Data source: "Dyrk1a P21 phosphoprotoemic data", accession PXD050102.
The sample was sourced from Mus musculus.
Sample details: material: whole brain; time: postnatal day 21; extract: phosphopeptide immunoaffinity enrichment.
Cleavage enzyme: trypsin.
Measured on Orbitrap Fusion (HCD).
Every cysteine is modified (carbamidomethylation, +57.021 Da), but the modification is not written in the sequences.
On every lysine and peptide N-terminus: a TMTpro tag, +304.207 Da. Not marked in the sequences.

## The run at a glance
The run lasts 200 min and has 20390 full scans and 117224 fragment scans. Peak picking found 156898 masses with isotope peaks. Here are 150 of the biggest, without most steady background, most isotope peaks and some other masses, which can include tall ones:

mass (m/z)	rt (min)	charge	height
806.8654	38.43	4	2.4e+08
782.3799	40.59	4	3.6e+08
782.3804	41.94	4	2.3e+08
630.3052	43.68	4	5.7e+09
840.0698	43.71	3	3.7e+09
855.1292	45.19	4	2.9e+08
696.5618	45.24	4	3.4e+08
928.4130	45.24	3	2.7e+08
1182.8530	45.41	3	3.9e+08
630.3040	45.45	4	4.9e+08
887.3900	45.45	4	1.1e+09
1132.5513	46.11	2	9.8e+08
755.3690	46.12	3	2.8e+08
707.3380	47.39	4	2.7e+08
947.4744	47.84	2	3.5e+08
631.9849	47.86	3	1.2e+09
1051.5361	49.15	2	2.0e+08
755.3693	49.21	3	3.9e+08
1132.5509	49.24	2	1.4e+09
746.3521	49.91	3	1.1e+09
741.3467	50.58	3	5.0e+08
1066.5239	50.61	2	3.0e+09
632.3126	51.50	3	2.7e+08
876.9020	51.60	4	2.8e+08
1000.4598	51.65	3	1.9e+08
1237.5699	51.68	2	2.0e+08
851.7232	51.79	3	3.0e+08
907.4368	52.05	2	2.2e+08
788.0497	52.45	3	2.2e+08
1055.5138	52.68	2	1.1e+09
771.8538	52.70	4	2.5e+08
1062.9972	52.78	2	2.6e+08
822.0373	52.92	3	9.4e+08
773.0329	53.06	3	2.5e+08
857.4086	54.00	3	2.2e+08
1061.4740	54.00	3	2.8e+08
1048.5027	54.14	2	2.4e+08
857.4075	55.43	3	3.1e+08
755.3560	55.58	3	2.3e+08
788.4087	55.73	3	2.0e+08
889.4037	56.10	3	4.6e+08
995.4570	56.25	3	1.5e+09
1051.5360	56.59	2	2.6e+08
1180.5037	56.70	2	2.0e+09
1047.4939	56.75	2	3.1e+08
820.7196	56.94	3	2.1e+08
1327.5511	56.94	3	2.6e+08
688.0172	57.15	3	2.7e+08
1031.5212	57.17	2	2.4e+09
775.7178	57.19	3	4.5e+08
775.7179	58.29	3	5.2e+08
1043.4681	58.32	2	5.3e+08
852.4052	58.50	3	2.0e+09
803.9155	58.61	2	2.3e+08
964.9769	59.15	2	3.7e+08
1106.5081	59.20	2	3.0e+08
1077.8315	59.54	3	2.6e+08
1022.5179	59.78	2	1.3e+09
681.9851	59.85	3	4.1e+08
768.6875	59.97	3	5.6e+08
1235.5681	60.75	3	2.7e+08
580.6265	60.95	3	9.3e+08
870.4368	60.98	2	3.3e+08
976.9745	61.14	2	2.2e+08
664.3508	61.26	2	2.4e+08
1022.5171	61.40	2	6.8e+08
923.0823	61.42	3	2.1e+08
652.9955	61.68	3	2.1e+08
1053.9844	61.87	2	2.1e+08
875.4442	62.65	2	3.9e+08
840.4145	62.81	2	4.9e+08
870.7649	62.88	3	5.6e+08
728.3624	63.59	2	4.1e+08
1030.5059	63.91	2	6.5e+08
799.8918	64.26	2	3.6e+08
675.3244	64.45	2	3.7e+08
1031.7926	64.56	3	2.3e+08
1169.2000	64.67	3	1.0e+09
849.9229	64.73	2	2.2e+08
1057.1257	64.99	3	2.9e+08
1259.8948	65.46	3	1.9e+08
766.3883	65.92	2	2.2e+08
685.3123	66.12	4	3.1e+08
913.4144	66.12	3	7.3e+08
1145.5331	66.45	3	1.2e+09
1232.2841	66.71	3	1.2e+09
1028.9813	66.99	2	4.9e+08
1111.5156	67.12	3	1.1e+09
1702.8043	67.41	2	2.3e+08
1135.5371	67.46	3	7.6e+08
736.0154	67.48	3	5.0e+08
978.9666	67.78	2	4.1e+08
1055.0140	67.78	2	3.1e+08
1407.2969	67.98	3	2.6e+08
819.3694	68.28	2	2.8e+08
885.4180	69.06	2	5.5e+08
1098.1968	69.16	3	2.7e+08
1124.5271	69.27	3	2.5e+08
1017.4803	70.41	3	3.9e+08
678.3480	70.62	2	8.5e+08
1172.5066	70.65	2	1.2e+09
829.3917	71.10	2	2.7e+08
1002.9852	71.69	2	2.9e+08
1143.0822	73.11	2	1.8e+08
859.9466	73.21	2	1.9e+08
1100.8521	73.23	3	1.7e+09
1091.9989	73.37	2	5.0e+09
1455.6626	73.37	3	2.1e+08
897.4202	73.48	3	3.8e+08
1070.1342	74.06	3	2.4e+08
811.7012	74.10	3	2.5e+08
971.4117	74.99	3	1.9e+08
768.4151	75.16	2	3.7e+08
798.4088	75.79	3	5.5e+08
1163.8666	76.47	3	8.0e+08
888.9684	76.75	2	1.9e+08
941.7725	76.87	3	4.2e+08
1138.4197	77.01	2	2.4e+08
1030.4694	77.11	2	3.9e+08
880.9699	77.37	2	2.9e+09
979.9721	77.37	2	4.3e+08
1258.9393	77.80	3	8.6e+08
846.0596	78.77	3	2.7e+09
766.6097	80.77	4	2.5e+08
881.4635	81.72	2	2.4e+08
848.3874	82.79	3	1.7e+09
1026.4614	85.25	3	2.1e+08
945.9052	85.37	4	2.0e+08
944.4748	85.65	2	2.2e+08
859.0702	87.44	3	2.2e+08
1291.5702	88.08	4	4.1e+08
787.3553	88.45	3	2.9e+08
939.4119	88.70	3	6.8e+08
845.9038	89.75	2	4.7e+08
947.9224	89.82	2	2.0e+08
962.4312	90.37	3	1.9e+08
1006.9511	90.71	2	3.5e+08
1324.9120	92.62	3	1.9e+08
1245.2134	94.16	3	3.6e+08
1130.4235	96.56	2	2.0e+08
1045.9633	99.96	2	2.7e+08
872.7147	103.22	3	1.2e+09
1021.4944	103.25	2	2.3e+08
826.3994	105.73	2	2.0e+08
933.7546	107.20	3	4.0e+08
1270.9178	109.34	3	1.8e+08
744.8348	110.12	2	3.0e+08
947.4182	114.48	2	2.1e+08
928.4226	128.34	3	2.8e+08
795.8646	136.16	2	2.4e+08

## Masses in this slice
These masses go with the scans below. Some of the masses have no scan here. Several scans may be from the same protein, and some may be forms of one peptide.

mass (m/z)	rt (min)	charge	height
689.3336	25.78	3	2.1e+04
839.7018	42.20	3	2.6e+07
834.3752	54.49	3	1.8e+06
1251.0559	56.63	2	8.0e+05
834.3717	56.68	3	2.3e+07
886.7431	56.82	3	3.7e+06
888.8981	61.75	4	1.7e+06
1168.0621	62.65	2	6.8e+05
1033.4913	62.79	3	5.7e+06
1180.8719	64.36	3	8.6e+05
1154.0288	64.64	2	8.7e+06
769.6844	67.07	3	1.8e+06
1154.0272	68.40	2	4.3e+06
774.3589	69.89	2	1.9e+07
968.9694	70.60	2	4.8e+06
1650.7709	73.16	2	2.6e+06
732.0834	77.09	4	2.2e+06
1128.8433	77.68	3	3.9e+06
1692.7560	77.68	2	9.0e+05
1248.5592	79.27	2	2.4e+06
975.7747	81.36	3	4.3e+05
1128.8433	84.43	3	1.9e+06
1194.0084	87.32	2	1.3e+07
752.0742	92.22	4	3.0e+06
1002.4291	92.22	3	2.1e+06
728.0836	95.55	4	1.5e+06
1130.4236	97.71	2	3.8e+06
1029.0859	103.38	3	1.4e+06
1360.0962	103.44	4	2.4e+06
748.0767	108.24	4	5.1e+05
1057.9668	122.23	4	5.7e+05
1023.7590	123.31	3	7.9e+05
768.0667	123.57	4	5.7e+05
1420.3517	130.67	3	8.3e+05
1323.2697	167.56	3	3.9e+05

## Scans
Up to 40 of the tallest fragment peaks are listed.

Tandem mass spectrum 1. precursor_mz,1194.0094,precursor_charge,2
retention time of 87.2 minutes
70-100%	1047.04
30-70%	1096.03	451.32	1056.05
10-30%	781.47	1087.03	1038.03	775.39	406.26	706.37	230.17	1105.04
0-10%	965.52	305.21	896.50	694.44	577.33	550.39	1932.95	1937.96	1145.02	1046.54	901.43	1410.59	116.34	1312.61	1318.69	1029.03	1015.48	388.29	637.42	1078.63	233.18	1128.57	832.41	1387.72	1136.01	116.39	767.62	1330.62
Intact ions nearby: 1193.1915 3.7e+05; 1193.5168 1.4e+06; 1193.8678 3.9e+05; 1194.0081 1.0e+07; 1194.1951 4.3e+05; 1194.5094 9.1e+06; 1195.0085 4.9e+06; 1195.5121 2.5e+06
Peak labels:
- y1 +K, 451.32
- y2 +V, 550.39
- y3 +S, 637.42
- y4 +G, 694.44
- y5 +S, 781.47
- y6 +D, 896.50
- b1 +T, 406.26
- b3 +GN, 577.33
- b4 +E, 706.37
- y7-H3PO4, 965.52
- b5-H3PO4, 775.39
- b6-H3PO4, 832.41
- p-H3PO4²⁺, 1145.02
- intact tag, 305.21
Best candidate: TGNES(ph)GS(ph)NLS(ph)DSGSVK, probability 0.98
Source protein: CAP-Gly domain-containing linker protein 2 (Clip2, Q9Z0H8)

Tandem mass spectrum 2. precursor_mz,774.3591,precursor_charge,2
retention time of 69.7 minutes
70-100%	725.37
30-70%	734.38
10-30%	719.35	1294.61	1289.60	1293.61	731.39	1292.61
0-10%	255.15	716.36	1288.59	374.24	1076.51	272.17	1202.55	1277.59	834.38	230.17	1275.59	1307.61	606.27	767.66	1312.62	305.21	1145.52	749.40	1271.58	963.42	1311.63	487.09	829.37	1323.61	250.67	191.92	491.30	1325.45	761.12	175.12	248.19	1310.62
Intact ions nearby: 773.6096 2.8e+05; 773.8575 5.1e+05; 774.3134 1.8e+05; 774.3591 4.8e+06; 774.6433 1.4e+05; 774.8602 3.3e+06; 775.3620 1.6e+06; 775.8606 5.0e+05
Peak labels:
- y1 +R, 175.12
- y2 +P, 272.17
- y5 +SSC, 606.27
- y6 +L, 719.35
- y7 +D, 834.38
- y8 +E, 963.42
- y9 +L, 1076.51
- b4, 829.37
- y2-NH3, 255.15
- b4-H3PO4, 731.39
- p-H3PO4²⁺, 725.37
- intact tag, 305.21
Best candidate: S(ph)LEDLSSCPR, probability 0.99
Source protein: Glutamate receptor ionotropic, NMDA 2D (Grin2d, Q03391)

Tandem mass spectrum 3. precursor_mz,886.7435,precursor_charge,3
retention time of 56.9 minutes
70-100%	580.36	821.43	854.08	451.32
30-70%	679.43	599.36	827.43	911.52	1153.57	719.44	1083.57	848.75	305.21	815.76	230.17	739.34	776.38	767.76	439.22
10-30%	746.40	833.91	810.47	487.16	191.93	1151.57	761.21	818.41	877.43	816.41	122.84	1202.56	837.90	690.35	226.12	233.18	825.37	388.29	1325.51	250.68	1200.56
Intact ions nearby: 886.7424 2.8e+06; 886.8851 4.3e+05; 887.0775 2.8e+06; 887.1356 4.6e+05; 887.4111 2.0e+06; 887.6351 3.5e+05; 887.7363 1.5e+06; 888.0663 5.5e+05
Peak labels:
- y1 +K, 451.32
- y2 +E, 580.36
- y3 +V, 679.43
- y4 +M, 810.47
- y5 +T, 911.52
- y7 +GD, 1083.57
- b10-H3PO4²⁺, 739.34
- b12-H3PO4²⁺, 825.37
- p-H3PO4³⁺, 854.08
- intact tag, 305.21
Best candidate: SRS(ph)PT(ph)PQNQDGDTMVEK, probability 0.70 / S(ph)RSPT(ph)PQNQDGDTMVEK, probability 0.15 / S(ph)RS(ph)PTPQNQDGDTMVEK, probability 0.05
The site of the modification is ambiguous.
Source protein: Protein Aster-B (Gramd1b, Q80TI0)

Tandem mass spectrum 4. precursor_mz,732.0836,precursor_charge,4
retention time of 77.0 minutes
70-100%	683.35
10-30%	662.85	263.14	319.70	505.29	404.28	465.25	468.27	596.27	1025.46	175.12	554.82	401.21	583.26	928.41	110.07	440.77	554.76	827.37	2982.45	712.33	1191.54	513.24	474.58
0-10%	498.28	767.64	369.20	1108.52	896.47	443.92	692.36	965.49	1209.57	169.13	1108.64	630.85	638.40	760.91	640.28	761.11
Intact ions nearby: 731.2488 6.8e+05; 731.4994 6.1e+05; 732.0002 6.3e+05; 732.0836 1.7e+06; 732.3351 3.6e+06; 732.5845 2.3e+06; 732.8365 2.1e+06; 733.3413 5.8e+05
Peak labels:
- y1 +R, 175.12
- y3 +GH, 369.20
- y4 +V, 468.27
- y6 +ED, 712.33
- y7 +D, 827.37
- y8 +T, 928.41
- y9 +P, 1025.46
- y9²⁺, 513.24
- b1 +V, 404.28
- b3 +PH, 638.40
- b3²⁺, 319.70
- b5²⁺ +LE, 440.77
- b6²⁺ +E, 505.29
- b7 +V, 1108.64
- b7²⁺, 554.82
- y10-H3PO4²⁺, 554.76
- b9-H3PO4²⁺, 662.85
- b11-H3PO4²⁺, 760.91
- immonium H, 110.07
Best candidate: VPHLEEVM(ox)S(ph)PVTT(ph)PTDEDVGHR, probability 0.98
Source protein: Protein Aster-B (Gramd1b, Q80TI0)

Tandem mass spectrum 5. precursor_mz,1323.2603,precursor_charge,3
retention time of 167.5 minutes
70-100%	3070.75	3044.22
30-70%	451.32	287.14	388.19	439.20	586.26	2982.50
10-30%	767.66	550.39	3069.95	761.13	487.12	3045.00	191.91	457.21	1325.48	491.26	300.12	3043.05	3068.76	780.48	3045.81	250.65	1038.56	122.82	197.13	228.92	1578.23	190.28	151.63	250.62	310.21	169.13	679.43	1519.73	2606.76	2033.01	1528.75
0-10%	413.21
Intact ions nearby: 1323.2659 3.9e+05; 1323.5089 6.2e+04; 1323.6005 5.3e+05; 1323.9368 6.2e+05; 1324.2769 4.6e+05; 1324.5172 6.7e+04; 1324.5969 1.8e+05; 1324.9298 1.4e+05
Peak labels: no ion series assigned
Best candidate: none found

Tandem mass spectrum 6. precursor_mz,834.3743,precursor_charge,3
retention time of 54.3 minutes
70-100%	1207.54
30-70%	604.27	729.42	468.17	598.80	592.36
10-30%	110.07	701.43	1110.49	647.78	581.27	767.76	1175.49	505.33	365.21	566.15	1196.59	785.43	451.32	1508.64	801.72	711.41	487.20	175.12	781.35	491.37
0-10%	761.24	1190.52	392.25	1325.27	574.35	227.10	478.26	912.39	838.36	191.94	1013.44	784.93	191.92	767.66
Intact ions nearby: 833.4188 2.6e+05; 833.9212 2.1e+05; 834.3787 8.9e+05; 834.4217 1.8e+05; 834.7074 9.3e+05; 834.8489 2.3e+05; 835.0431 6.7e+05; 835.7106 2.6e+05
Peak labels:
- y1 +R, 175.12
- y5, 581.27
- y7 +AE, 781.35
- y8 +M, 912.39
- y9 +T, 1013.44
- y10 +P, 1110.49
- y11 +P, 1207.54
- y11²⁺, 604.27
- b1 +S, 392.25
- b2 +I, 505.33
- b3 +S, 592.36
- b4 +H, 729.42
- b4²⁺, 365.21
- b6²⁺ +PE, 478.26
- b9²⁺ +S(ph)GD, 647.78
- y11-NH3, 1190.52
- b3-H2O, 574.35
- b4-H2O, 711.41
- b9-H3PO4, 1196.59
- b9-H3PO4²⁺, 598.80
- a4, 701.43
- p-H3PO4³⁺, 801.72
- int PE, 227.10
- int PES(ph)GD, 566.15
- immonium H, 110.07
Best candidate: SISHPES(ph)GDPPTMAEGEGYR, probability 0.99
Source protein: Acyl-coenzyme A thioesterase 11 (Acot11, Q8VHQ9)

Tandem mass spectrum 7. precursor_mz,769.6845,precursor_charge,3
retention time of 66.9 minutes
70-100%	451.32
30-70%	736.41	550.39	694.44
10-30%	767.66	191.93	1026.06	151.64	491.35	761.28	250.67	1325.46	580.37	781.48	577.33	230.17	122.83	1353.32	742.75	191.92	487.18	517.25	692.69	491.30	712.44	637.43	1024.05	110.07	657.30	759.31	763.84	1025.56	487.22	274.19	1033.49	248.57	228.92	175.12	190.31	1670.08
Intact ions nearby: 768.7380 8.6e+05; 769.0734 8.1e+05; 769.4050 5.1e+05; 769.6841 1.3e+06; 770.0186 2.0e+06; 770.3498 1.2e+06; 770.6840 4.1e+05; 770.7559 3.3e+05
Against scan 1, the neutral mass is about 79.97 Da lighter. Recurring here: scan 1's b3, y1, y2, y3, y4 and y5.
Peak labels:
- y1 +K, 451.32
- y2 +V, 550.39
- y3 +S, 637.43
- y4 +G, 694.44
- y5 +S, 781.48
- b3 +TGN, 577.33
- b8-H3PO4, 1033.49
Best candidate: TGNES(ph)GSNLS(ph)DSGSVK, probability 0.60 / TGNESGS(ph)NLS(ph)DSGSVK, probability 0.25
The site of the modification is ambiguous.
Source protein: CAP-Gly domain-containing linker protein 2 (Clip2, Q9Z0H8)

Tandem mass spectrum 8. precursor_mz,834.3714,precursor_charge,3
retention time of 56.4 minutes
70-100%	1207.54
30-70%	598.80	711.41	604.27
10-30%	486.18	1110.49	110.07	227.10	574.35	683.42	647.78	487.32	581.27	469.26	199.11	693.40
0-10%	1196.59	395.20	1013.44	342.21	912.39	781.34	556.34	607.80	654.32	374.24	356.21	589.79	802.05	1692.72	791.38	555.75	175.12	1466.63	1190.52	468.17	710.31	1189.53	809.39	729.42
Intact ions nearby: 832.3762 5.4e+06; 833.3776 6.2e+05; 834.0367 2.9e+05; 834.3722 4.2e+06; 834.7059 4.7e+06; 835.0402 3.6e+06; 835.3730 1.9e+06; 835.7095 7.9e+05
Same precursor as scan 6, but 2 min later. A modification may sit on another residue here, which would move the fragments between the two sites. The peaks in common include scan 6's b9²⁺, y1, y5, y8, y9, y10, y11 and y11²⁺.
Peak labels:
- y1 +R, 175.12
- y3 +GY, 395.20
- y5 +GE, 581.27
- y6 +E, 710.31
- y8 +MA, 912.39
- y9 +T, 1013.44
- y10 +P, 1110.49
- y10²⁺, 555.75
- y11 +P, 1207.54
- y11²⁺, 604.27
- y14 +SGD, 1466.63
- y16 +PE, 1692.72
- b4, 809.39
- b9²⁺, 647.78
- y11-H2O, 1189.53
- y11-NH3, 1190.52
- b2-H3PO4, 487.32
- b3-H3PO4, 574.35
- b3-H2O, 654.32
- b4-H3PO4, 711.41
- b4-H2O, 791.38
- b4-H3PO4²⁺, 356.21
- b6-H3PO4²⁺, 469.26
- b9-H3PO4, 1196.59
- b9-H3PO4²⁺, 598.80
- int PT, 199.11
- int PE, 227.10
- int PESGD, 486.18
- immonium H, 110.07
Best candidate: S(ph)ISHPESGDPPTMAEGEGYR, probability 0.99
Source protein: Acyl-coenzyme A thioesterase 11 (Acot11, Q8VHQ9)

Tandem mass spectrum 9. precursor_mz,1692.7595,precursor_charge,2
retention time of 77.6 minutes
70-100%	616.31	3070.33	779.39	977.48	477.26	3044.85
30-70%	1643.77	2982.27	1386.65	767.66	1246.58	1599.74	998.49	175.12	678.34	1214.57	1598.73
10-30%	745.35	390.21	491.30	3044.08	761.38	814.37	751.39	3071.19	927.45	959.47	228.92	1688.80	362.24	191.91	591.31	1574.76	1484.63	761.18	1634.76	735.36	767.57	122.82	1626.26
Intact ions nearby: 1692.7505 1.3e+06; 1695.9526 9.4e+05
Peak labels:
- y1 +R, 175.12
- y3 +SQ, 390.21
- y5 +PE, 616.31
- y6 +E, 745.35
- y13, 1484.63
- b1 +G, 362.24
- b2 +D, 477.26
- b4 +GG, 591.31
- b5 +S, 678.34
- b6 +T, 779.39
- b8 +PT, 977.48
- b11 +PGD, 1246.58
- b14 +SLQ, 1574.76
- b15 +N, 1688.80
- y7-H3PO4, 814.37
- y8-H3PO4, 927.45
- y9-H3PO4, 998.49
- y11-H3PO4, 1214.57
- y13-H3PO4, 1386.65
- y15-H3PO4, 1598.73
- b6-H2O, 761.38
- b8-H2O, 959.47
- a6, 751.39
- p-H3PO4²⁺, 1643.77
- y15-H3PO4 M+1, 1599.74
Best candidate: GDGGSTPTPGDSLQNPDTASEALS(ph)EPESQR, probability 0.99
Source protein: Mitoguardin 2 (Miga2, Q8BK03)

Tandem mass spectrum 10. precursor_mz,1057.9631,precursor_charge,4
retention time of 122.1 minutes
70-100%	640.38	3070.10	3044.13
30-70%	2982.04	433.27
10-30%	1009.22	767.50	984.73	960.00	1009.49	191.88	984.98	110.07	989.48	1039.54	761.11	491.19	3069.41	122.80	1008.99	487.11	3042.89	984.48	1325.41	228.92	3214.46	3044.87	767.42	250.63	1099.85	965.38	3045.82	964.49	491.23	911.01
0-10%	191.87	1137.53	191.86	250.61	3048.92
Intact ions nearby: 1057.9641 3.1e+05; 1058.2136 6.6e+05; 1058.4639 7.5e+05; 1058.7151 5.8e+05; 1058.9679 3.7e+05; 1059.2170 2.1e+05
Peak labels:
- y6, 640.38
- y11, 1137.53
- b1 +Q, 433.27
- y11-H3PO4, 1039.54
- b15-H3PO4²⁺, 965.38
- immonium H, 110.07
Best candidate: QPTAEGS(ph)GS(ph)DT(ph)HSVESLTAQNLSLHSGTAT(ph)PPLTGR, probability 0.20 / QPTAEGS(ph)GS(ph)DTHS(ph)VESLTAQNLSLHSGT(ph)ATPPLTGR, probability 0.05 / QPT(ph)AEGS(ph)GS(ph)DTHSVESLTAQNLSLHSGT(ph)ATPPLTGR, probability 0.05
The site of the modification is ambiguous.
Source protein: CAP-Gly domain-containing linker protein 2 (Clip2, Q9Z0H8), if the peptide is right

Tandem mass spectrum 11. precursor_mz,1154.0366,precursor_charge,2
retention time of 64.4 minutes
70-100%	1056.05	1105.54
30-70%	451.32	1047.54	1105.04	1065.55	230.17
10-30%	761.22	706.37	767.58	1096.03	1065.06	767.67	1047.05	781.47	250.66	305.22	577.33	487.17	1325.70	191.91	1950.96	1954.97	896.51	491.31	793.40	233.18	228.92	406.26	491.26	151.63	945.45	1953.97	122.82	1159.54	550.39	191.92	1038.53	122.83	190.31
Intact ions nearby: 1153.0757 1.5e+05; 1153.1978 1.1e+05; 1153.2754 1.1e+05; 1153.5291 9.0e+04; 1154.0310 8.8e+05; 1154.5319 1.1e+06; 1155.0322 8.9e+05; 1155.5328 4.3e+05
Compared with scan 1, this peptide measures about 79.95 Da lighter. The peaks in common include that scan's b1, b3, b4, y1, y2, y5 and y6.
Peak labels:
- y1 +K, 451.32
- y2 +V, 550.39
- y5 +SGS, 781.47
- y6 +D, 896.51
- b1 +T, 406.26
- b3 +GN, 577.33
- b4 +E, 706.37
- b5 +S, 793.40
- y8-NH3, 1159.54
- p-H3PO4²⁺, 1105.04
- intact tag, 305.22
- p-H3PO4²⁺ M+1, 1105.54
Best candidate: TGNESGS(ph)NLS(ph)DSGSVK, probability 0.80 / TGNES(ph)GSNLS(ph)DSGSVK, probability 0.05
The site of the modification is ambiguous.
Source protein: CAP-Gly domain-containing linker protein 2 (Clip2, Q9Z0H8)

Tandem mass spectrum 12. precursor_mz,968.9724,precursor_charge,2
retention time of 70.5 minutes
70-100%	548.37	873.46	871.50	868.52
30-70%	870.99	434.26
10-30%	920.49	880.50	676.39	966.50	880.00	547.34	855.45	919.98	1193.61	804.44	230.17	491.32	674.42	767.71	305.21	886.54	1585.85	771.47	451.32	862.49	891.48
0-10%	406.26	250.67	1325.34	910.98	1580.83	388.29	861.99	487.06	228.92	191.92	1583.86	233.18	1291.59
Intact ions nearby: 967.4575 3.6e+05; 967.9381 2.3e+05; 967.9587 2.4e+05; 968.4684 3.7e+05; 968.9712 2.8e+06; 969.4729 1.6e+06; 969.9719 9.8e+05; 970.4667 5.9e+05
Peak labels:
- y1 +K, 451.32
- y2 +P, 548.37
- y6, 966.50
- b1 +E, 434.26
- b2 +I, 547.34
- b3 +E, 676.39
- b4 +Q, 804.44
- y4-H3PO4, 674.42
- y5-H3PO4, 771.47
- y6-H3PO4, 868.52
- b5-H3PO4, 873.46
- b9-H3PO4, 1291.59
- a1, 406.26
- p-H3PO4²⁺, 919.98
- intact tag, 305.21
- p-H3PO4²⁺ M+1, 920.49
Best candidate: EIEQS(ph)PPGS(ph)PK, probability 0.99
Source protein: Calcium-binding tyrosine phosphorylation-regulated protein (Cabyr, Q9D424)

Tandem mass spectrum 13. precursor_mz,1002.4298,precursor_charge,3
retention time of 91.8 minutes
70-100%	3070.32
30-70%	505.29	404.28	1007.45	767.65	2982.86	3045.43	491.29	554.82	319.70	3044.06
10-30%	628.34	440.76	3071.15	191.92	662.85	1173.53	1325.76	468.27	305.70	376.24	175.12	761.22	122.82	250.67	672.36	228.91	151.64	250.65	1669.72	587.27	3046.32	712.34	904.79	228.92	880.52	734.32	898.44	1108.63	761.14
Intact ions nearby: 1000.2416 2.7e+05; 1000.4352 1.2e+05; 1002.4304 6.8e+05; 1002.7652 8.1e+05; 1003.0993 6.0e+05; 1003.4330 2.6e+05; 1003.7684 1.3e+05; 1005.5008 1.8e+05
Against scan 4, the neutral mass is about 79.96 Da heavier. The peaks in common include that scan's b3²⁺, b5²⁺, b6²⁺, b7, b7²⁺, y1, y4 and y6.
Peak labels:
- y1 +R, 175.12
- y4 +VGH, 468.27
- y6 +ED, 712.34
- b1 +V, 404.28
- b3²⁺ +PH, 319.70
- b4²⁺ +L, 376.24
- b5 +E, 880.52
- b5²⁺, 440.76
- b6²⁺ +E, 505.29
- b7 +V, 1108.63
- b7²⁺, 554.82
- b8²⁺ +M(ox), 628.34
- y9-H3PO4, 1007.45
- b9-H3PO4²⁺, 662.85
Best candidate: VPHLEEVM(ox)S(ph)PVTT(ph)PT(ph)DEDVGHR, probability 0.85 / VPHLEEVM(ox)S(ph)PVT(ph)TPT(ph)DEDVGHR, probability 0.10
The site of the modification is ambiguous.
Source protein: Protein Aster-B (Gramd1b, Q80TI0)

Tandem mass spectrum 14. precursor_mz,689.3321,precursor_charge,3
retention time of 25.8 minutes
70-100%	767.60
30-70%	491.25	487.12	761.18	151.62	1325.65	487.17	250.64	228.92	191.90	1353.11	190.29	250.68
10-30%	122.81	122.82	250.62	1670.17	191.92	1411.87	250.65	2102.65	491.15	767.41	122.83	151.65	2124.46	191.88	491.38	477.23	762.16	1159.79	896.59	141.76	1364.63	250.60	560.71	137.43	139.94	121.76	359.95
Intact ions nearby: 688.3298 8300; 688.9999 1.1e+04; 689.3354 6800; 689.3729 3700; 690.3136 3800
Peak labels: no ion series assigned
Best candidate: unidentified

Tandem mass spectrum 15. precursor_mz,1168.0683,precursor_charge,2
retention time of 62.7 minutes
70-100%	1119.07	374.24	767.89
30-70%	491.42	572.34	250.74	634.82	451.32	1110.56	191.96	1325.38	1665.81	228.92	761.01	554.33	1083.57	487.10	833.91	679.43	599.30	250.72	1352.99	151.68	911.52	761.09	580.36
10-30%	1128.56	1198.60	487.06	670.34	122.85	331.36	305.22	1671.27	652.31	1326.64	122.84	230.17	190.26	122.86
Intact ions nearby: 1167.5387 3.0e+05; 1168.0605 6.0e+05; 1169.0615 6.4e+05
Peak labels:
- y1 +K, 451.32
- y2 +E, 580.36
- y3 +V, 679.43
- y5 +TM, 911.52
- y7 +GD, 1083.57
- y8 +D, 1198.60
- y9 +Q, 1326.64
- y12 +PQN, 1665.81
- b3-H3PO4, 572.34
- b3-H2O, 652.31
- p-H3PO4²⁺, 1119.07
- intact tag, 305.22
Best candidate: S(ph)PTPQNQDGDTMVEK, probability 0.98
Source protein: Protein Aster-B (Gramd1b, Q80TI0)

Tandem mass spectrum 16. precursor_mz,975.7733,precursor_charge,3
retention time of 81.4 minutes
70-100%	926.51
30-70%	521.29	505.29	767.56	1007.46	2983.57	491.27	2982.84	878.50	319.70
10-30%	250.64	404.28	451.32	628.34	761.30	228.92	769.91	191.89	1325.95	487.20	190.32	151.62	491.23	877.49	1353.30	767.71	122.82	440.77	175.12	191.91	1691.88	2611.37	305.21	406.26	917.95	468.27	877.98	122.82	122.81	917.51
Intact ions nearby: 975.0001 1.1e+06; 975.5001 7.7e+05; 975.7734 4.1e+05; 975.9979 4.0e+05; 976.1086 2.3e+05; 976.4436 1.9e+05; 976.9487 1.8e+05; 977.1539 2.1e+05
Same neutral mass as scan 4, in a different charge state, but 4 min later. A modification may sit on another residue here, which would move the fragments between the two sites. Shared peaks include scan 4's b1, b3²⁺, b5²⁺, b6²⁺, y1 and y4.
Peak labels:
- y1 +R, 175.12
- y4 +VGH, 468.27
- b1 +V, 404.28
- b3²⁺ +PH, 319.70
- b5²⁺ +LE, 440.77
- b6²⁺ +E, 505.29
- b8²⁺ +VM(ox), 628.34
- b11²⁺ +SPV, 769.91
- y9-H3PO4, 1007.46
- intact tag, 305.21
Best candidate: VPHLEEVM(ox)SPVTT(ph)PT(ph)DEDVGHR, probability 0.65 / VPHLEEVM(ox)S(ph)PVTTPT(ph)DEDVGHR, probability 0.15 / VPHLEEVM(ox)SPVT(ph)TPT(ph)DEDVGHR, probability 0.05
The site of the modification is ambiguous.
Source protein: Protein Aster-B (Gramd1b, Q80TI0)

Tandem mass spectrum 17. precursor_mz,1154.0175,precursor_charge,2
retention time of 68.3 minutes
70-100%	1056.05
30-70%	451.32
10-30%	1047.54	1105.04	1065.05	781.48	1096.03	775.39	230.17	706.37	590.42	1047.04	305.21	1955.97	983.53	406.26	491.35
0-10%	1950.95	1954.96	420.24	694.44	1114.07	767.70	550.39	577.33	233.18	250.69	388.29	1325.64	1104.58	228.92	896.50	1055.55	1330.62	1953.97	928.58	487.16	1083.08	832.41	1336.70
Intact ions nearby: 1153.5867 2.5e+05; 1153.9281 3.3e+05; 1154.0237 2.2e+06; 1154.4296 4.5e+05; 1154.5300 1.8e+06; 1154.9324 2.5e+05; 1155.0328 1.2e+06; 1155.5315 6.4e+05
Against scan 1, this peptide measures about 79.98 Da lighter. Recurring here: that scan's b1, b3, b4, y1, y2, y4, y5 and y6.
Peak labels:
- y1 +K, 451.32
- y2 +V, 550.39
- y4 +GS, 694.44
- y5 +S, 781.48
- y6 +D, 896.50
- y7 +S, 983.53
- b1 +T, 406.26
- b3 +GN, 577.33
- b4 +E, 706.37
- y11-H3PO4, 1336.70
- b5-H3PO4, 775.39
- b6-H3PO4, 832.41
- p-H3PO4²⁺, 1105.04
- intact tag, 305.21
Best candidate: TGNES(ph)GS(ph)NLSDSGSVK, probability 0.95
Source protein: CAP-Gly domain-containing linker protein 2 (Clip2, Q9Z0H8)

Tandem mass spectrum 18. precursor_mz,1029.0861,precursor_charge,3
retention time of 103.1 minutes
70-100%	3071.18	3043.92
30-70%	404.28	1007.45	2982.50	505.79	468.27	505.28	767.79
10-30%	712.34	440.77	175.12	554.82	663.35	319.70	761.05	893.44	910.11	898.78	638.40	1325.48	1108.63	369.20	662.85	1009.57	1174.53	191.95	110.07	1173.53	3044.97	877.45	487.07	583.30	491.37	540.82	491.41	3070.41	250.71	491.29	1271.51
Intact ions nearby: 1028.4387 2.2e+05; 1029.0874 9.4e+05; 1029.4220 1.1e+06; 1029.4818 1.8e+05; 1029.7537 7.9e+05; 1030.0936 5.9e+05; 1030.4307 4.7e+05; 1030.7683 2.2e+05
Against scan 13, the neutral mass is about 79.97 Da heavier. The peaks in common include scan 13's b3²⁺, b5²⁺, b6²⁺, b7, b7²⁺, y1, y4 and y6.
Peak labels:
- y1 +R, 175.12
- y3 +GH, 369.20
- y4 +V, 468.27
- y5 +D, 583.30
- y6 +E, 712.34
- b1 +V, 404.28
- b3 +PH, 638.40
- b3²⁺, 319.70
- b5²⁺ +LE, 440.77
- b6 +E, 1009.57
- b6²⁺, 505.28
- b7 +V, 1108.63
- b7²⁺, 554.82
- y9-H3PO4, 1007.45
- b9-H3PO4²⁺, 662.85
- immonium H, 110.07
- b6²⁺ M+1, 505.79
- b9-H3PO4²⁺ M+1, 663.35
Best candidate: VPHLEEVM(ox)S(ph)PVT(ph)T(ph)PT(ph)DEDVGHR, probability 0.98
Source protein: Protein Aster-B (Gramd1b, Q80TI0)

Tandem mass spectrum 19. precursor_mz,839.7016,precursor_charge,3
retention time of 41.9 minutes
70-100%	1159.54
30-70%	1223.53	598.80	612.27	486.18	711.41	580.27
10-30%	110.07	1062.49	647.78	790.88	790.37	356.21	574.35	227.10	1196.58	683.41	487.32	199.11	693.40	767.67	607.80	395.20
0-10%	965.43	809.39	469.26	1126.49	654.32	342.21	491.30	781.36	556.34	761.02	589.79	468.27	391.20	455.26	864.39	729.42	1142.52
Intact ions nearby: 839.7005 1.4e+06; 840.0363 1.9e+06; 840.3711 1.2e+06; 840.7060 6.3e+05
Against scan 6, this peptide measures about 15.98 Da heavier. The peaks in common include scan 6's b9²⁺ and y7. Moved by the same mass, divided by the ion's charge: that scan's y10 to 1126.49, y11 to 1223.53, y11²⁺ to 612.27.
Peak labels:
- y3 +GYR, 395.20
- y7, 781.36
- y10 +PTM(ox), 1126.49
- y11 +P, 1223.53
- y11²⁺, 612.27
- b4, 809.39
- b9²⁺, 647.78
- y8-CH4SO, 864.39
- y9-CH4SO, 965.43
- y10-CH4SO, 1062.49
- y11-CH4SO, 1159.54
- y11-CH4SO²⁺, 580.27
- b2-H3PO4, 487.32
- b3-H3PO4, 574.35
- b3-H2O, 654.32
- b4-H3PO4, 711.41
- b4-H3PO4²⁺, 356.21
- b6-H3PO4²⁺, 469.26
- b9-H3PO4, 1196.58
- b9-H3PO4²⁺, 598.80
- int PT, 199.11
- int PE, 227.10
- int PESGD, 486.18
- immonium H, 110.07
Best candidate: S(ph)ISHPESGDPPTM(ox)AEGEGYR, probability 0.85
Source protein: Acyl-coenzyme A thioesterase 11 (Acot11, Q8VHQ9)

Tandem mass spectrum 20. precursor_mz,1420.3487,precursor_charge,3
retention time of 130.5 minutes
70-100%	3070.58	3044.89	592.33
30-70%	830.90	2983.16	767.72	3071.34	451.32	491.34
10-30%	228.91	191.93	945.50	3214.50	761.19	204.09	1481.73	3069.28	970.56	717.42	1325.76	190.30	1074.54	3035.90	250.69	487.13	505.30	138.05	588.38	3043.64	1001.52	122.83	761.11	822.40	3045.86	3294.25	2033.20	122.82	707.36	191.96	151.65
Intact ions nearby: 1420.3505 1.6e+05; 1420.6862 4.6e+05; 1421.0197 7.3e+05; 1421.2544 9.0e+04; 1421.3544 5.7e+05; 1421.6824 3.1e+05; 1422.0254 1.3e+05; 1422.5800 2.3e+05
Peak labels:
- y1 +K, 451.32
- y2 +H, 588.38
- y3 +E, 717.42
- y6 +GPV, 970.56
- b2 +EA, 505.30
- b3 +S, 592.33
- b9, 1074.54
Best candidate: EASPPGGSSEESQLLIS(ph)AEPIVVSS(ph)DEEGPVEHK, probability 0.15 / EASPPGGSSEESQLLISAEPIVVS(ph)S(ph)DEEGPVEHK, probability 0.15 / EASPPGGSSEESQLLIS(ph)AEPIVVS(ph)SDEEGPVEHK, probability 0.15
The site of the modification is ambiguous.
Source protein: Sentrin-specific protease 7 (Senp7, Q8BUH8), if the peptide is right

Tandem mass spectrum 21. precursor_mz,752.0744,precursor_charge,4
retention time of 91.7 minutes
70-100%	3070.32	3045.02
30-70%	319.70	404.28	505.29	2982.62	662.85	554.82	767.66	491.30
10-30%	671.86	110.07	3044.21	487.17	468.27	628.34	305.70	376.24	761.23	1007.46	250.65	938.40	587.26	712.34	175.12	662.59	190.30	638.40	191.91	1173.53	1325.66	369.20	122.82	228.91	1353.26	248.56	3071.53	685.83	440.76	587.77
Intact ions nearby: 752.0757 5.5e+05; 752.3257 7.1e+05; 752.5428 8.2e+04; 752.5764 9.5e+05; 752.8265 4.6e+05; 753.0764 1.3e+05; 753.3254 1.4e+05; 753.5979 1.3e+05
Peak labels:
- y1 +R, 175.12
- y3 +GH, 369.20
- y4 +V, 468.27
- y6 +ED, 712.34
- b1 +V, 404.28
- b3 +PH, 638.40
- b3²⁺, 319.70
- b4²⁺ +L, 376.24
- b5²⁺ +E, 440.76
- b6²⁺ +E, 505.29
- b7²⁺ +V, 554.82
- b8²⁺ +M(ox), 628.34
- y9-H3PO4, 1007.46
- b9-H3PO4²⁺, 662.85
- immonium H, 110.07
Best candidate: VPHLEEVM(ox)S(ph)PVTT(ph)PT(ph)DEDVGHR, probability 0.40 / VPHLEEVM(ox)SPVT(ph)T(ph)PT(ph)DEDVGHR, probability 0.35 / VPHLEEVM(ox)S(ph)PVT(ph)TPT(ph)DEDVGHR, probability 0.15 / VPHLEEVM(ox)S(ph)PVT(ph)T(ph)PTDEDVGHR, probability 0.05
The site of the modification is ambiguous.
Source protein: Protein Aster-B (Gramd1b, Q80TI0)

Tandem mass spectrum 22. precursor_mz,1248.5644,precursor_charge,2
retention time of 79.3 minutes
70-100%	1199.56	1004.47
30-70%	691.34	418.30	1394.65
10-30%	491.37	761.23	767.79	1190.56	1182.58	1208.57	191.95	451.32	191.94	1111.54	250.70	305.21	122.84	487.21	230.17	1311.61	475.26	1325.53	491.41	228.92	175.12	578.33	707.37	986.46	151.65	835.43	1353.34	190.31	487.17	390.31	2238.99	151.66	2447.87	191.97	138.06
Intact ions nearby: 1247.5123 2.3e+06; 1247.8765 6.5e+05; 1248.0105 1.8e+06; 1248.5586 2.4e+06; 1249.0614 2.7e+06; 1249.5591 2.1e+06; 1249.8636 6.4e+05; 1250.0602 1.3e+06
Peak labels:
- y1 +R, 175.12
- y4 +ATQ, 475.26
- y6 +SE, 691.34
- y9 +PTD, 1004.47
- b1 +I, 418.30
- b2 +C, 578.33
- b3 +E, 707.37
- b4 +Q, 835.43
- b6 +FE, 1111.54
- b7 +A, 1182.58
- b8 +E, 1311.61
- y9-H2O, 986.46
- b9-H3PO4, 1394.65
- a1, 390.31
- p-H3PO4²⁺, 1199.56
- intact tag, 305.21
Best candidate: ICEQFEAET(ph)PTDSEATQR, probability 0.90
Source protein: Peroxisomal biogenesis factor 19 (Pex19, Q8VCI5)

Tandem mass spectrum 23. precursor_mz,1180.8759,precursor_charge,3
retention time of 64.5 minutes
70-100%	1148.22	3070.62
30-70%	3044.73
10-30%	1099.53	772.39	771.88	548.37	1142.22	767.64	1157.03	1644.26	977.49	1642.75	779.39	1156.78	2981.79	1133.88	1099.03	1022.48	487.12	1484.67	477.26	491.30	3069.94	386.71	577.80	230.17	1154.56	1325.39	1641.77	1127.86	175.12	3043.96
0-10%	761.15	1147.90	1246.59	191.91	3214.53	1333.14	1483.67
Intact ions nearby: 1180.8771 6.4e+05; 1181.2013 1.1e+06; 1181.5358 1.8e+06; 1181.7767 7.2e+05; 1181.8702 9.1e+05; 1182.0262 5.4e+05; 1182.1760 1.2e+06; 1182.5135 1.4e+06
Relative to scan 9, the neutral mass is about 156.10 Da heavier. Recurring here: that scan's b2, b6, b8, b11 and y1.
Peak labels:
- y1 +R, 175.12
- y6²⁺, 386.71
- b2 +GD, 477.26
- b6, 779.39
- b8 +PT, 977.49
- b11 +PGD, 1246.59
- y10-H3PO4²⁺, 577.80
- y14-H3PO4²⁺, 771.88
- y20-H3PO4²⁺, 1099.03
- p-H3PO4³⁺, 1148.22
- y20-H3PO4²⁺ M+1, 1099.53
Best candidate: GDGGSTPTPGDSLQNPDTASEALS(ph)EPESQRR, probability 0.65 / GDGGSTPTPGDSLQNPDTASEALSEPES(ph)QRR, probability 0.10 / GDGGSTPTPGDSLQNPDTAS(ph)EALSEPESQRR, probability 0.10
The site of the modification is ambiguous.
Source protein: Mitoguardin 2 (Miga2, Q8BK03)

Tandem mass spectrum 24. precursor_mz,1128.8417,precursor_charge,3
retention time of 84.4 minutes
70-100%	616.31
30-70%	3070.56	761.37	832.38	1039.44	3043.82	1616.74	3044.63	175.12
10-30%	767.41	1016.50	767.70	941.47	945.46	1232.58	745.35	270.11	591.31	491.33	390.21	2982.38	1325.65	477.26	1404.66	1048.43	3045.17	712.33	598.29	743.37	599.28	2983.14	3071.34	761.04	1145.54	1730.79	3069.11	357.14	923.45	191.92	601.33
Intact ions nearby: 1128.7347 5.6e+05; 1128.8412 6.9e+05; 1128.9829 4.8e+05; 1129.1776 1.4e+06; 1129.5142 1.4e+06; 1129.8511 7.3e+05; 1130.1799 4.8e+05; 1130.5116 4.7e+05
The same neutral mass as scan 9, at another charge, but 7 min later. A modification may sit on another residue here, which would move the fragments between the two sites. Recurring here: that scan's b2, b4, y1, y3, y5 and y6.
Peak labels:
- y1 +R, 175.12
- y3 +SQ, 390.21
- y5 +PE, 616.31
- y6 +E, 745.35
- y7 +S, 832.38
- y8 +L, 945.46
- y9 +A, 1016.50
- y10 +E, 1145.54
- y11 +S, 1232.58
- y13 +TA, 1404.66
- y15 +PD, 1616.74
- y16 +N, 1730.79
- b2 +GD, 477.26
- b4 +GG, 591.31
- y5-NH3, 599.28
- b6-H3PO4, 761.37
- b8-H2O, 1039.44
- int PGD, 270.11
- int PGDS, 357.14
- int PGDSLQ, 598.29
Best candidate: GDGGST(ph)PTPGDSLQNPDTASEALSEPESQR, probability 0.60 / GDGGS(ph)TPTPGDSLQNPDTASEALSEPESQR, probability 0.35
The site of the modification is ambiguous.
Source protein: Mitoguardin 2 (Miga2, Q8BK03)

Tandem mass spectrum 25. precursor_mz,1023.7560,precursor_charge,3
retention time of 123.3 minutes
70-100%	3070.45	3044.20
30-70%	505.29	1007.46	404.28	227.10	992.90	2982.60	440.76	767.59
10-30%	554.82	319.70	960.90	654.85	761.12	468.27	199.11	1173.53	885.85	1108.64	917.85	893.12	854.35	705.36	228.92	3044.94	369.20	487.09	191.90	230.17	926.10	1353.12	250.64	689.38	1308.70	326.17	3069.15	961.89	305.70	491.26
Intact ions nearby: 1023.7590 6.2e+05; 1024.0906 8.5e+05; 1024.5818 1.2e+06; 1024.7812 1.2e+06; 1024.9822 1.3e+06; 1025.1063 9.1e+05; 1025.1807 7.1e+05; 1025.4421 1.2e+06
Relative to scan 18, the neutral mass is about 15.99 Da lighter. Shared peaks include that scan's b1, b3²⁺, b5²⁺, b6²⁺, b7, b7²⁺, y3 and y4.
Peak labels:
- y3 +GHR, 369.20
- y4 +V, 468.27
- b1 +V, 404.28
- b3²⁺ +PH, 319.70
- b5²⁺ +LE, 440.76
- b6²⁺ +E, 505.29
- b7 +V, 1108.64
- b7²⁺, 554.82
- y9-H3PO4, 1007.46
- b9-H3PO4, 1308.70
- b9-H3PO4²⁺, 654.85
- int PHLEEV, 705.36
Best candidate: VPHLEEVMS(ph)PVT(ph)T(ph)PT(ph)DEDVGHR, probability 0.90
Source protein: Protein Aster-B (Gramd1b, Q80TI0)

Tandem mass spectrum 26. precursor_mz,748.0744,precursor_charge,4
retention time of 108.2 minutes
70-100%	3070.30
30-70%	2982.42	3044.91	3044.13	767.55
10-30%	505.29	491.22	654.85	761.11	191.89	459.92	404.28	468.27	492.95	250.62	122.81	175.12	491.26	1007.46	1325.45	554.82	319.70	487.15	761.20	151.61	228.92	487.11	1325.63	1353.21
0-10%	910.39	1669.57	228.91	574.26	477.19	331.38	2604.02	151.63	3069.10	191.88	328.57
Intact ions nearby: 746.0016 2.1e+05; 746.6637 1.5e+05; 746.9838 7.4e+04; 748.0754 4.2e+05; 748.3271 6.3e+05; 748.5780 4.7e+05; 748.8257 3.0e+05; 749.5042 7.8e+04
Against scan 25, the neutral mass is about 79.98 Da lighter. Recurring here: scan 25's b1, b3²⁺, b6²⁺, b7²⁺ and y4.
Peak labels:
- y1 +R, 175.12
- y4 +VGH, 468.27
- b1 +V, 404.28
- b3²⁺ +PH, 319.70
- b6²⁺ +LEE, 505.29
- b7²⁺ +V, 554.82
- y8-H3PO4, 910.39
- y9-H3PO4, 1007.46
- b9-H3PO4²⁺, 654.85
Best candidate: VPHLEEVMS(ph)PVTT(ph)PT(ph)DEDVGHR, probability 0.65 / VPHLEEVMS(ph)PVT(ph)TPT(ph)DEDVGHR, probability 0.25
The site of the modification is ambiguous.
Source protein: Protein Aster-B (Gramd1b, Q80TI0)

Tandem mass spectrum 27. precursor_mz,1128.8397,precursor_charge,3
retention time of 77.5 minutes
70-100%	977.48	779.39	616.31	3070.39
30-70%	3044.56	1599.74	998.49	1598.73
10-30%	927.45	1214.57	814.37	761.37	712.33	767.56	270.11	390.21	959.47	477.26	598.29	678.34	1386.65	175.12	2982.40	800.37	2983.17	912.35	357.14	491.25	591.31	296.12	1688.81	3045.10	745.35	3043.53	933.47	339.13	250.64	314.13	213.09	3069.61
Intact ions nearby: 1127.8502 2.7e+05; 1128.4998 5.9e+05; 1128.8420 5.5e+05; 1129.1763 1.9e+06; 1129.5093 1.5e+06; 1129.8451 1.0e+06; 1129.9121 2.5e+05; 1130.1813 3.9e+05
Same neutral mass as scan 9, at another charge and at about the same time. The peaks in common include scan 9's b5, b6, b8, b15, y1, y3, y5 and y6.
Peak labels:
- y1 +R, 175.12
- y3 +SQ, 390.21
- y5 +PE, 616.31
- y6 +E, 745.35
- y7 +S(ph), 912.35
- b2 +GD, 477.26
- b4 +GG, 591.31
- b5 +S, 678.34
- b6 +T, 779.39
- b8 +PT, 977.48
- b15, 1688.81
- y7-H3PO4, 814.37
- y8-H3PO4, 927.45
- y9-H3PO4, 998.49
- y11-H3PO4, 1214.57
- y13-H3PO4, 1386.65
- y15-H3PO4, 1598.73
- b6-H2O, 761.37
- b8-H2O, 959.47
- int PD, 213.09
- int PGD, 270.11
- int PDT-H2O, 296.12
- int PDT, 314.13
- int PGDS, 357.14
- int PGDSLQ, 598.29
- y15-H3PO4 M+1, 1599.74
Best candidate: GDGGSTPTPGDSLQNPDTASEALS(ph)EPESQR, probability 0.99
Source protein: Mitoguardin 2 (Miga2, Q8BK03)

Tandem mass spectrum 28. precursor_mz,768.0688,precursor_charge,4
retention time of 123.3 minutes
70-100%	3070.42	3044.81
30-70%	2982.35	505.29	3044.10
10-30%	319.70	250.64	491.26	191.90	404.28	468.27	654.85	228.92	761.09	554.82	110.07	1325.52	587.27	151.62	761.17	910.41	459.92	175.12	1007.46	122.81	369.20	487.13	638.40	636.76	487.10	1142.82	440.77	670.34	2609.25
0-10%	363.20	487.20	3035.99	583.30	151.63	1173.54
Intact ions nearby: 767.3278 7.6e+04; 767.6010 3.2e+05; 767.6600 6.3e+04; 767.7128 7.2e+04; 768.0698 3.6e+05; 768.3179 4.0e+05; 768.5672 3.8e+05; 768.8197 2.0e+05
Same neutral mass as scan 25, in a different charge state and at about the same time. Shared peaks include that scan's b1, b3²⁺, b5²⁺, b6²⁺, b7²⁺, y3 and y4.
Peak labels:
- y1 +R, 175.12
- y3 +GH, 369.20
- y4 +V, 468.27
- y5 +D, 583.30
- b1 +V, 404.28
- b3 +PH, 638.40
- b3²⁺, 319.70
- b5²⁺ +LE, 440.77
- b6²⁺ +E, 505.29
- b7²⁺ +V, 554.82
- y8-H3PO4, 910.41
- y9-H3PO4, 1007.46
- b9-H3PO4²⁺, 654.85
- immonium H, 110.07
Best candidate: VPHLEEVMS(ph)PVT(ph)T(ph)PT(ph)DEDVGHR, probability 0.95
Source protein: Protein Aster-B (Gramd1b, Q80TI0)

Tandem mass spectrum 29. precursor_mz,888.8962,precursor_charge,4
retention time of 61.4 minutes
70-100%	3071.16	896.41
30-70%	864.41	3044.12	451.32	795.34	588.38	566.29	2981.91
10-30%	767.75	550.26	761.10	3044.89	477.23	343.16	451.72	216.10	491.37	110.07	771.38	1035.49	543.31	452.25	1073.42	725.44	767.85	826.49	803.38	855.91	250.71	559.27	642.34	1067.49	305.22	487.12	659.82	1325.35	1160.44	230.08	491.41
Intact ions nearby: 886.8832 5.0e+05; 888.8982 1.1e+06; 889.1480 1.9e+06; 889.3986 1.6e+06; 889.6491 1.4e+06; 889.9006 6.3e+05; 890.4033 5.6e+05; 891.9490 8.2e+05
Peak labels:
- y1 +K, 451.32
- y2 +H, 588.38
- y3 +H, 725.44
- y4 +T, 826.49
- y7²⁺ +AST, 543.31
- y11²⁺, 803.38
- y13²⁺ +GE, 896.41
- y16²⁺ +DNI, 1067.49
- b1 +M(ox), 452.25
- b2 +N, 566.29
- y11-CH4SO²⁺, 771.38
- y13-CH4SO²⁺, 864.41
- y16-CH4SO²⁺, 1035.49
- b4-H3PO4, 795.34
- b6-H2O, 1073.42
- b7-H2O, 1160.44
- int SQ, 216.10
- int DN, 230.08
- int IDN, 343.16
- immonium H, 110.07
- intact tag, 305.22
Best candidate: M(ox)NCS(ph)PTSQIDNIGEEEM(ox)DASTTHHK, probability 0.90
Source protein: RAC-gamma serine/threonine-protein kinase (Akt3, Q9WUA6)

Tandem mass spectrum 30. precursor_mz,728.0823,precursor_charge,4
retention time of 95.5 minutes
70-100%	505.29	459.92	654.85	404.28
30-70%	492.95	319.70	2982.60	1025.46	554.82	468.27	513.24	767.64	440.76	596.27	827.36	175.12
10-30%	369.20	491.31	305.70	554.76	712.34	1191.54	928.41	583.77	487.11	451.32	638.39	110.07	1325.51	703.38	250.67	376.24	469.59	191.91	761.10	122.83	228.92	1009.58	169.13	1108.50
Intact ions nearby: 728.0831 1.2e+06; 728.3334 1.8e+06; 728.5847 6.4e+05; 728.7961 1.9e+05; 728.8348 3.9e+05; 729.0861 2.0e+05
Compared with scan 28, the neutral mass is about 159.95 Da lighter. The peaks in common include that scan's b3, b3²⁺, b5²⁺, b6²⁺, b7²⁺, y1, y3 and y4.
Peak labels:
- y1 +R, 175.12
- y3 +GH, 369.20
- y4 +V, 468.27
- y6 +ED, 712.34
- y7 +D, 827.36
- y8 +T, 928.41
- y9 +P, 1025.46
- y9²⁺, 513.24
- b1 +V, 404.28
- b3 +PH, 638.39
- b3²⁺, 319.70
- b4²⁺ +L, 376.24
- b5²⁺ +E, 440.76
- b6²⁺ +E, 505.29
- b7²⁺ +V, 554.82
- y10-H3PO4, 1108.50
- y10-H3PO4²⁺, 554.76
- b9-H3PO4²⁺, 654.85
- b10-H3PO4²⁺, 703.38
- immonium H, 110.07
Best candidate: VPHLEEVMS(ph)PVTT(ph)PTDEDVGHR, probability 0.99
Source protein: Protein Aster-B (Gramd1b, Q80TI0)

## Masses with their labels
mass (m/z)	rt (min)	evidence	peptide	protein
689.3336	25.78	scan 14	no label	-
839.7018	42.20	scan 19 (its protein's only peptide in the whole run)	S(ph)ISHPESGDPPTM(ox)AEGEGYR	Acot11 (rests on one peptide)
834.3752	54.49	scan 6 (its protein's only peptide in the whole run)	SISHPES(ph)GDPPTMAEGEGYR	Acot11 (rests on one peptide)
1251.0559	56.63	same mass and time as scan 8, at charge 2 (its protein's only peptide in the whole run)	S(ph)ISHPESGDPPTMAEGEGYR	Acot11 (rests on one peptide)
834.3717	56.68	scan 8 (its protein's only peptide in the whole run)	S(ph)ISHPESGDPPTMAEGEGYR	Acot11 (rests on one peptide)
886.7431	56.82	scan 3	SRS(ph)PT(ph)PQNQDGDTMVEK (site uncertain)	Gramd1b
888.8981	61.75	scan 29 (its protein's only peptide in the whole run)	M(ox)NCS(ph)PTSQIDNIGEEEM(ox)DASTTHHK	Akt3 (rests on one peptide)
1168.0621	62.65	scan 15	S(ph)PTPQNQDGDTMVEK	Gramd1b
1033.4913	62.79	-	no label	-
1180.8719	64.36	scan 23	GDGGSTPTPGDSLQNPDTASEALS(ph)EPESQRR (site uncertain)	Miga2
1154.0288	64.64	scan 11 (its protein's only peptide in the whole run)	TGNESGS(ph)NLS(ph)DSGSVK (site uncertain)	Clip2 (rests on one peptide)
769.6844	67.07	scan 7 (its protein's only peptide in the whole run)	TGNES(ph)GSNLS(ph)DSGSVK (site uncertain)	Clip2 (rests on one peptide)
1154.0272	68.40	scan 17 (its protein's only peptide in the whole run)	TGNES(ph)GS(ph)NLSDSGSVK	Clip2 (rests on one peptide)
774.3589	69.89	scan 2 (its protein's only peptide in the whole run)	S(ph)LEDLSSCPR	Grin2d (rests on one peptide)
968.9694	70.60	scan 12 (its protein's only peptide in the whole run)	EIEQS(ph)PPGS(ph)PK	Cabyr (rests on one peptide)
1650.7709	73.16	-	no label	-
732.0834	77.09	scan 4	VPHLEEVM(ox)S(ph)PVTT(ph)PTDEDVGHR	Gramd1b
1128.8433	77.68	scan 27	GDGGSTPTPGDSLQNPDTASEALS(ph)EPESQR	Miga2
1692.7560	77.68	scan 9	GDGGSTPTPGDSLQNPDTASEALS(ph)EPESQR	Miga2
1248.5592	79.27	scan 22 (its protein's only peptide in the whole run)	ICEQFEAET(ph)PTDSEATQR	Pex19 (rests on one peptide)
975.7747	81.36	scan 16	VPHLEEVM(ox)SPVTT(ph)PT(ph)DEDVGHR (site uncertain)	Gramd1b
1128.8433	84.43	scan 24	GDGGST(ph)PTPGDSLQNPDTASEALSEPESQR (site uncertain)	Miga2
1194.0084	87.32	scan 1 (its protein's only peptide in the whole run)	TGNES(ph)GS(ph)NLS(ph)DSGSVK	Clip2 (rests on one peptide)
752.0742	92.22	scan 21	VPHLEEVM(ox)S(ph)PVTT(ph)PT(ph)DEDVGHR (site uncertain)	Gramd1b
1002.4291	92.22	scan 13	VPHLEEVM(ox)S(ph)PVTT(ph)PT(ph)DEDVGHR (site uncertain)	Gramd1b
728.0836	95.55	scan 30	VPHLEEVMS(ph)PVTT(ph)PTDEDVGHR	Gramd1b
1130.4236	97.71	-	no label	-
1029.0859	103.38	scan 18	VPHLEEVM(ox)S(ph)PVT(ph)T(ph)PT(ph)DEDVGHR	Gramd1b
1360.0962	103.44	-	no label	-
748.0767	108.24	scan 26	VPHLEEVMS(ph)PVTT(ph)PT(ph)DEDVGHR (site uncertain)	Gramd1b
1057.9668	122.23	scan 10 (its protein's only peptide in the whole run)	QPTAEGS(ph)GS(ph)DT(ph)HSVESLTAQNLSLHSGTAT(ph)PPLTGR (only a guess)	Clip2, if the peptide is right (rests on one peptide)
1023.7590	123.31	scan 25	VPHLEEVMS(ph)PVT(ph)T(ph)PT(ph)DEDVGHR	Gramd1b
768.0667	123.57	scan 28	VPHLEEVMS(ph)PVT(ph)T(ph)PT(ph)DEDVGHR	Gramd1b
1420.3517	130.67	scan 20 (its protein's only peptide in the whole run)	EASPPGGSSEESQLLIS(ph)AEPIVVSS(ph)DEEGPVEHK (only a guess)	Senp7, if the peptide is right (rests on one peptide)
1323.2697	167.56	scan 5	no label	-

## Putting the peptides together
- Scans 3, 4, 13, 15, 16, 18, 21, 25, 26, 28 and 30: 3 peptides of Protein Aster-B (Gramd1b, Q80TI0). These scans cover residues 28-44 and 573-594 of its 738 residues.
- Scans 9, 23, 24 and 27: 2 peptides of Mitoguardin 2 (Miga2, Q8BK03). These scans cover residues 201-231 of its 593 residues.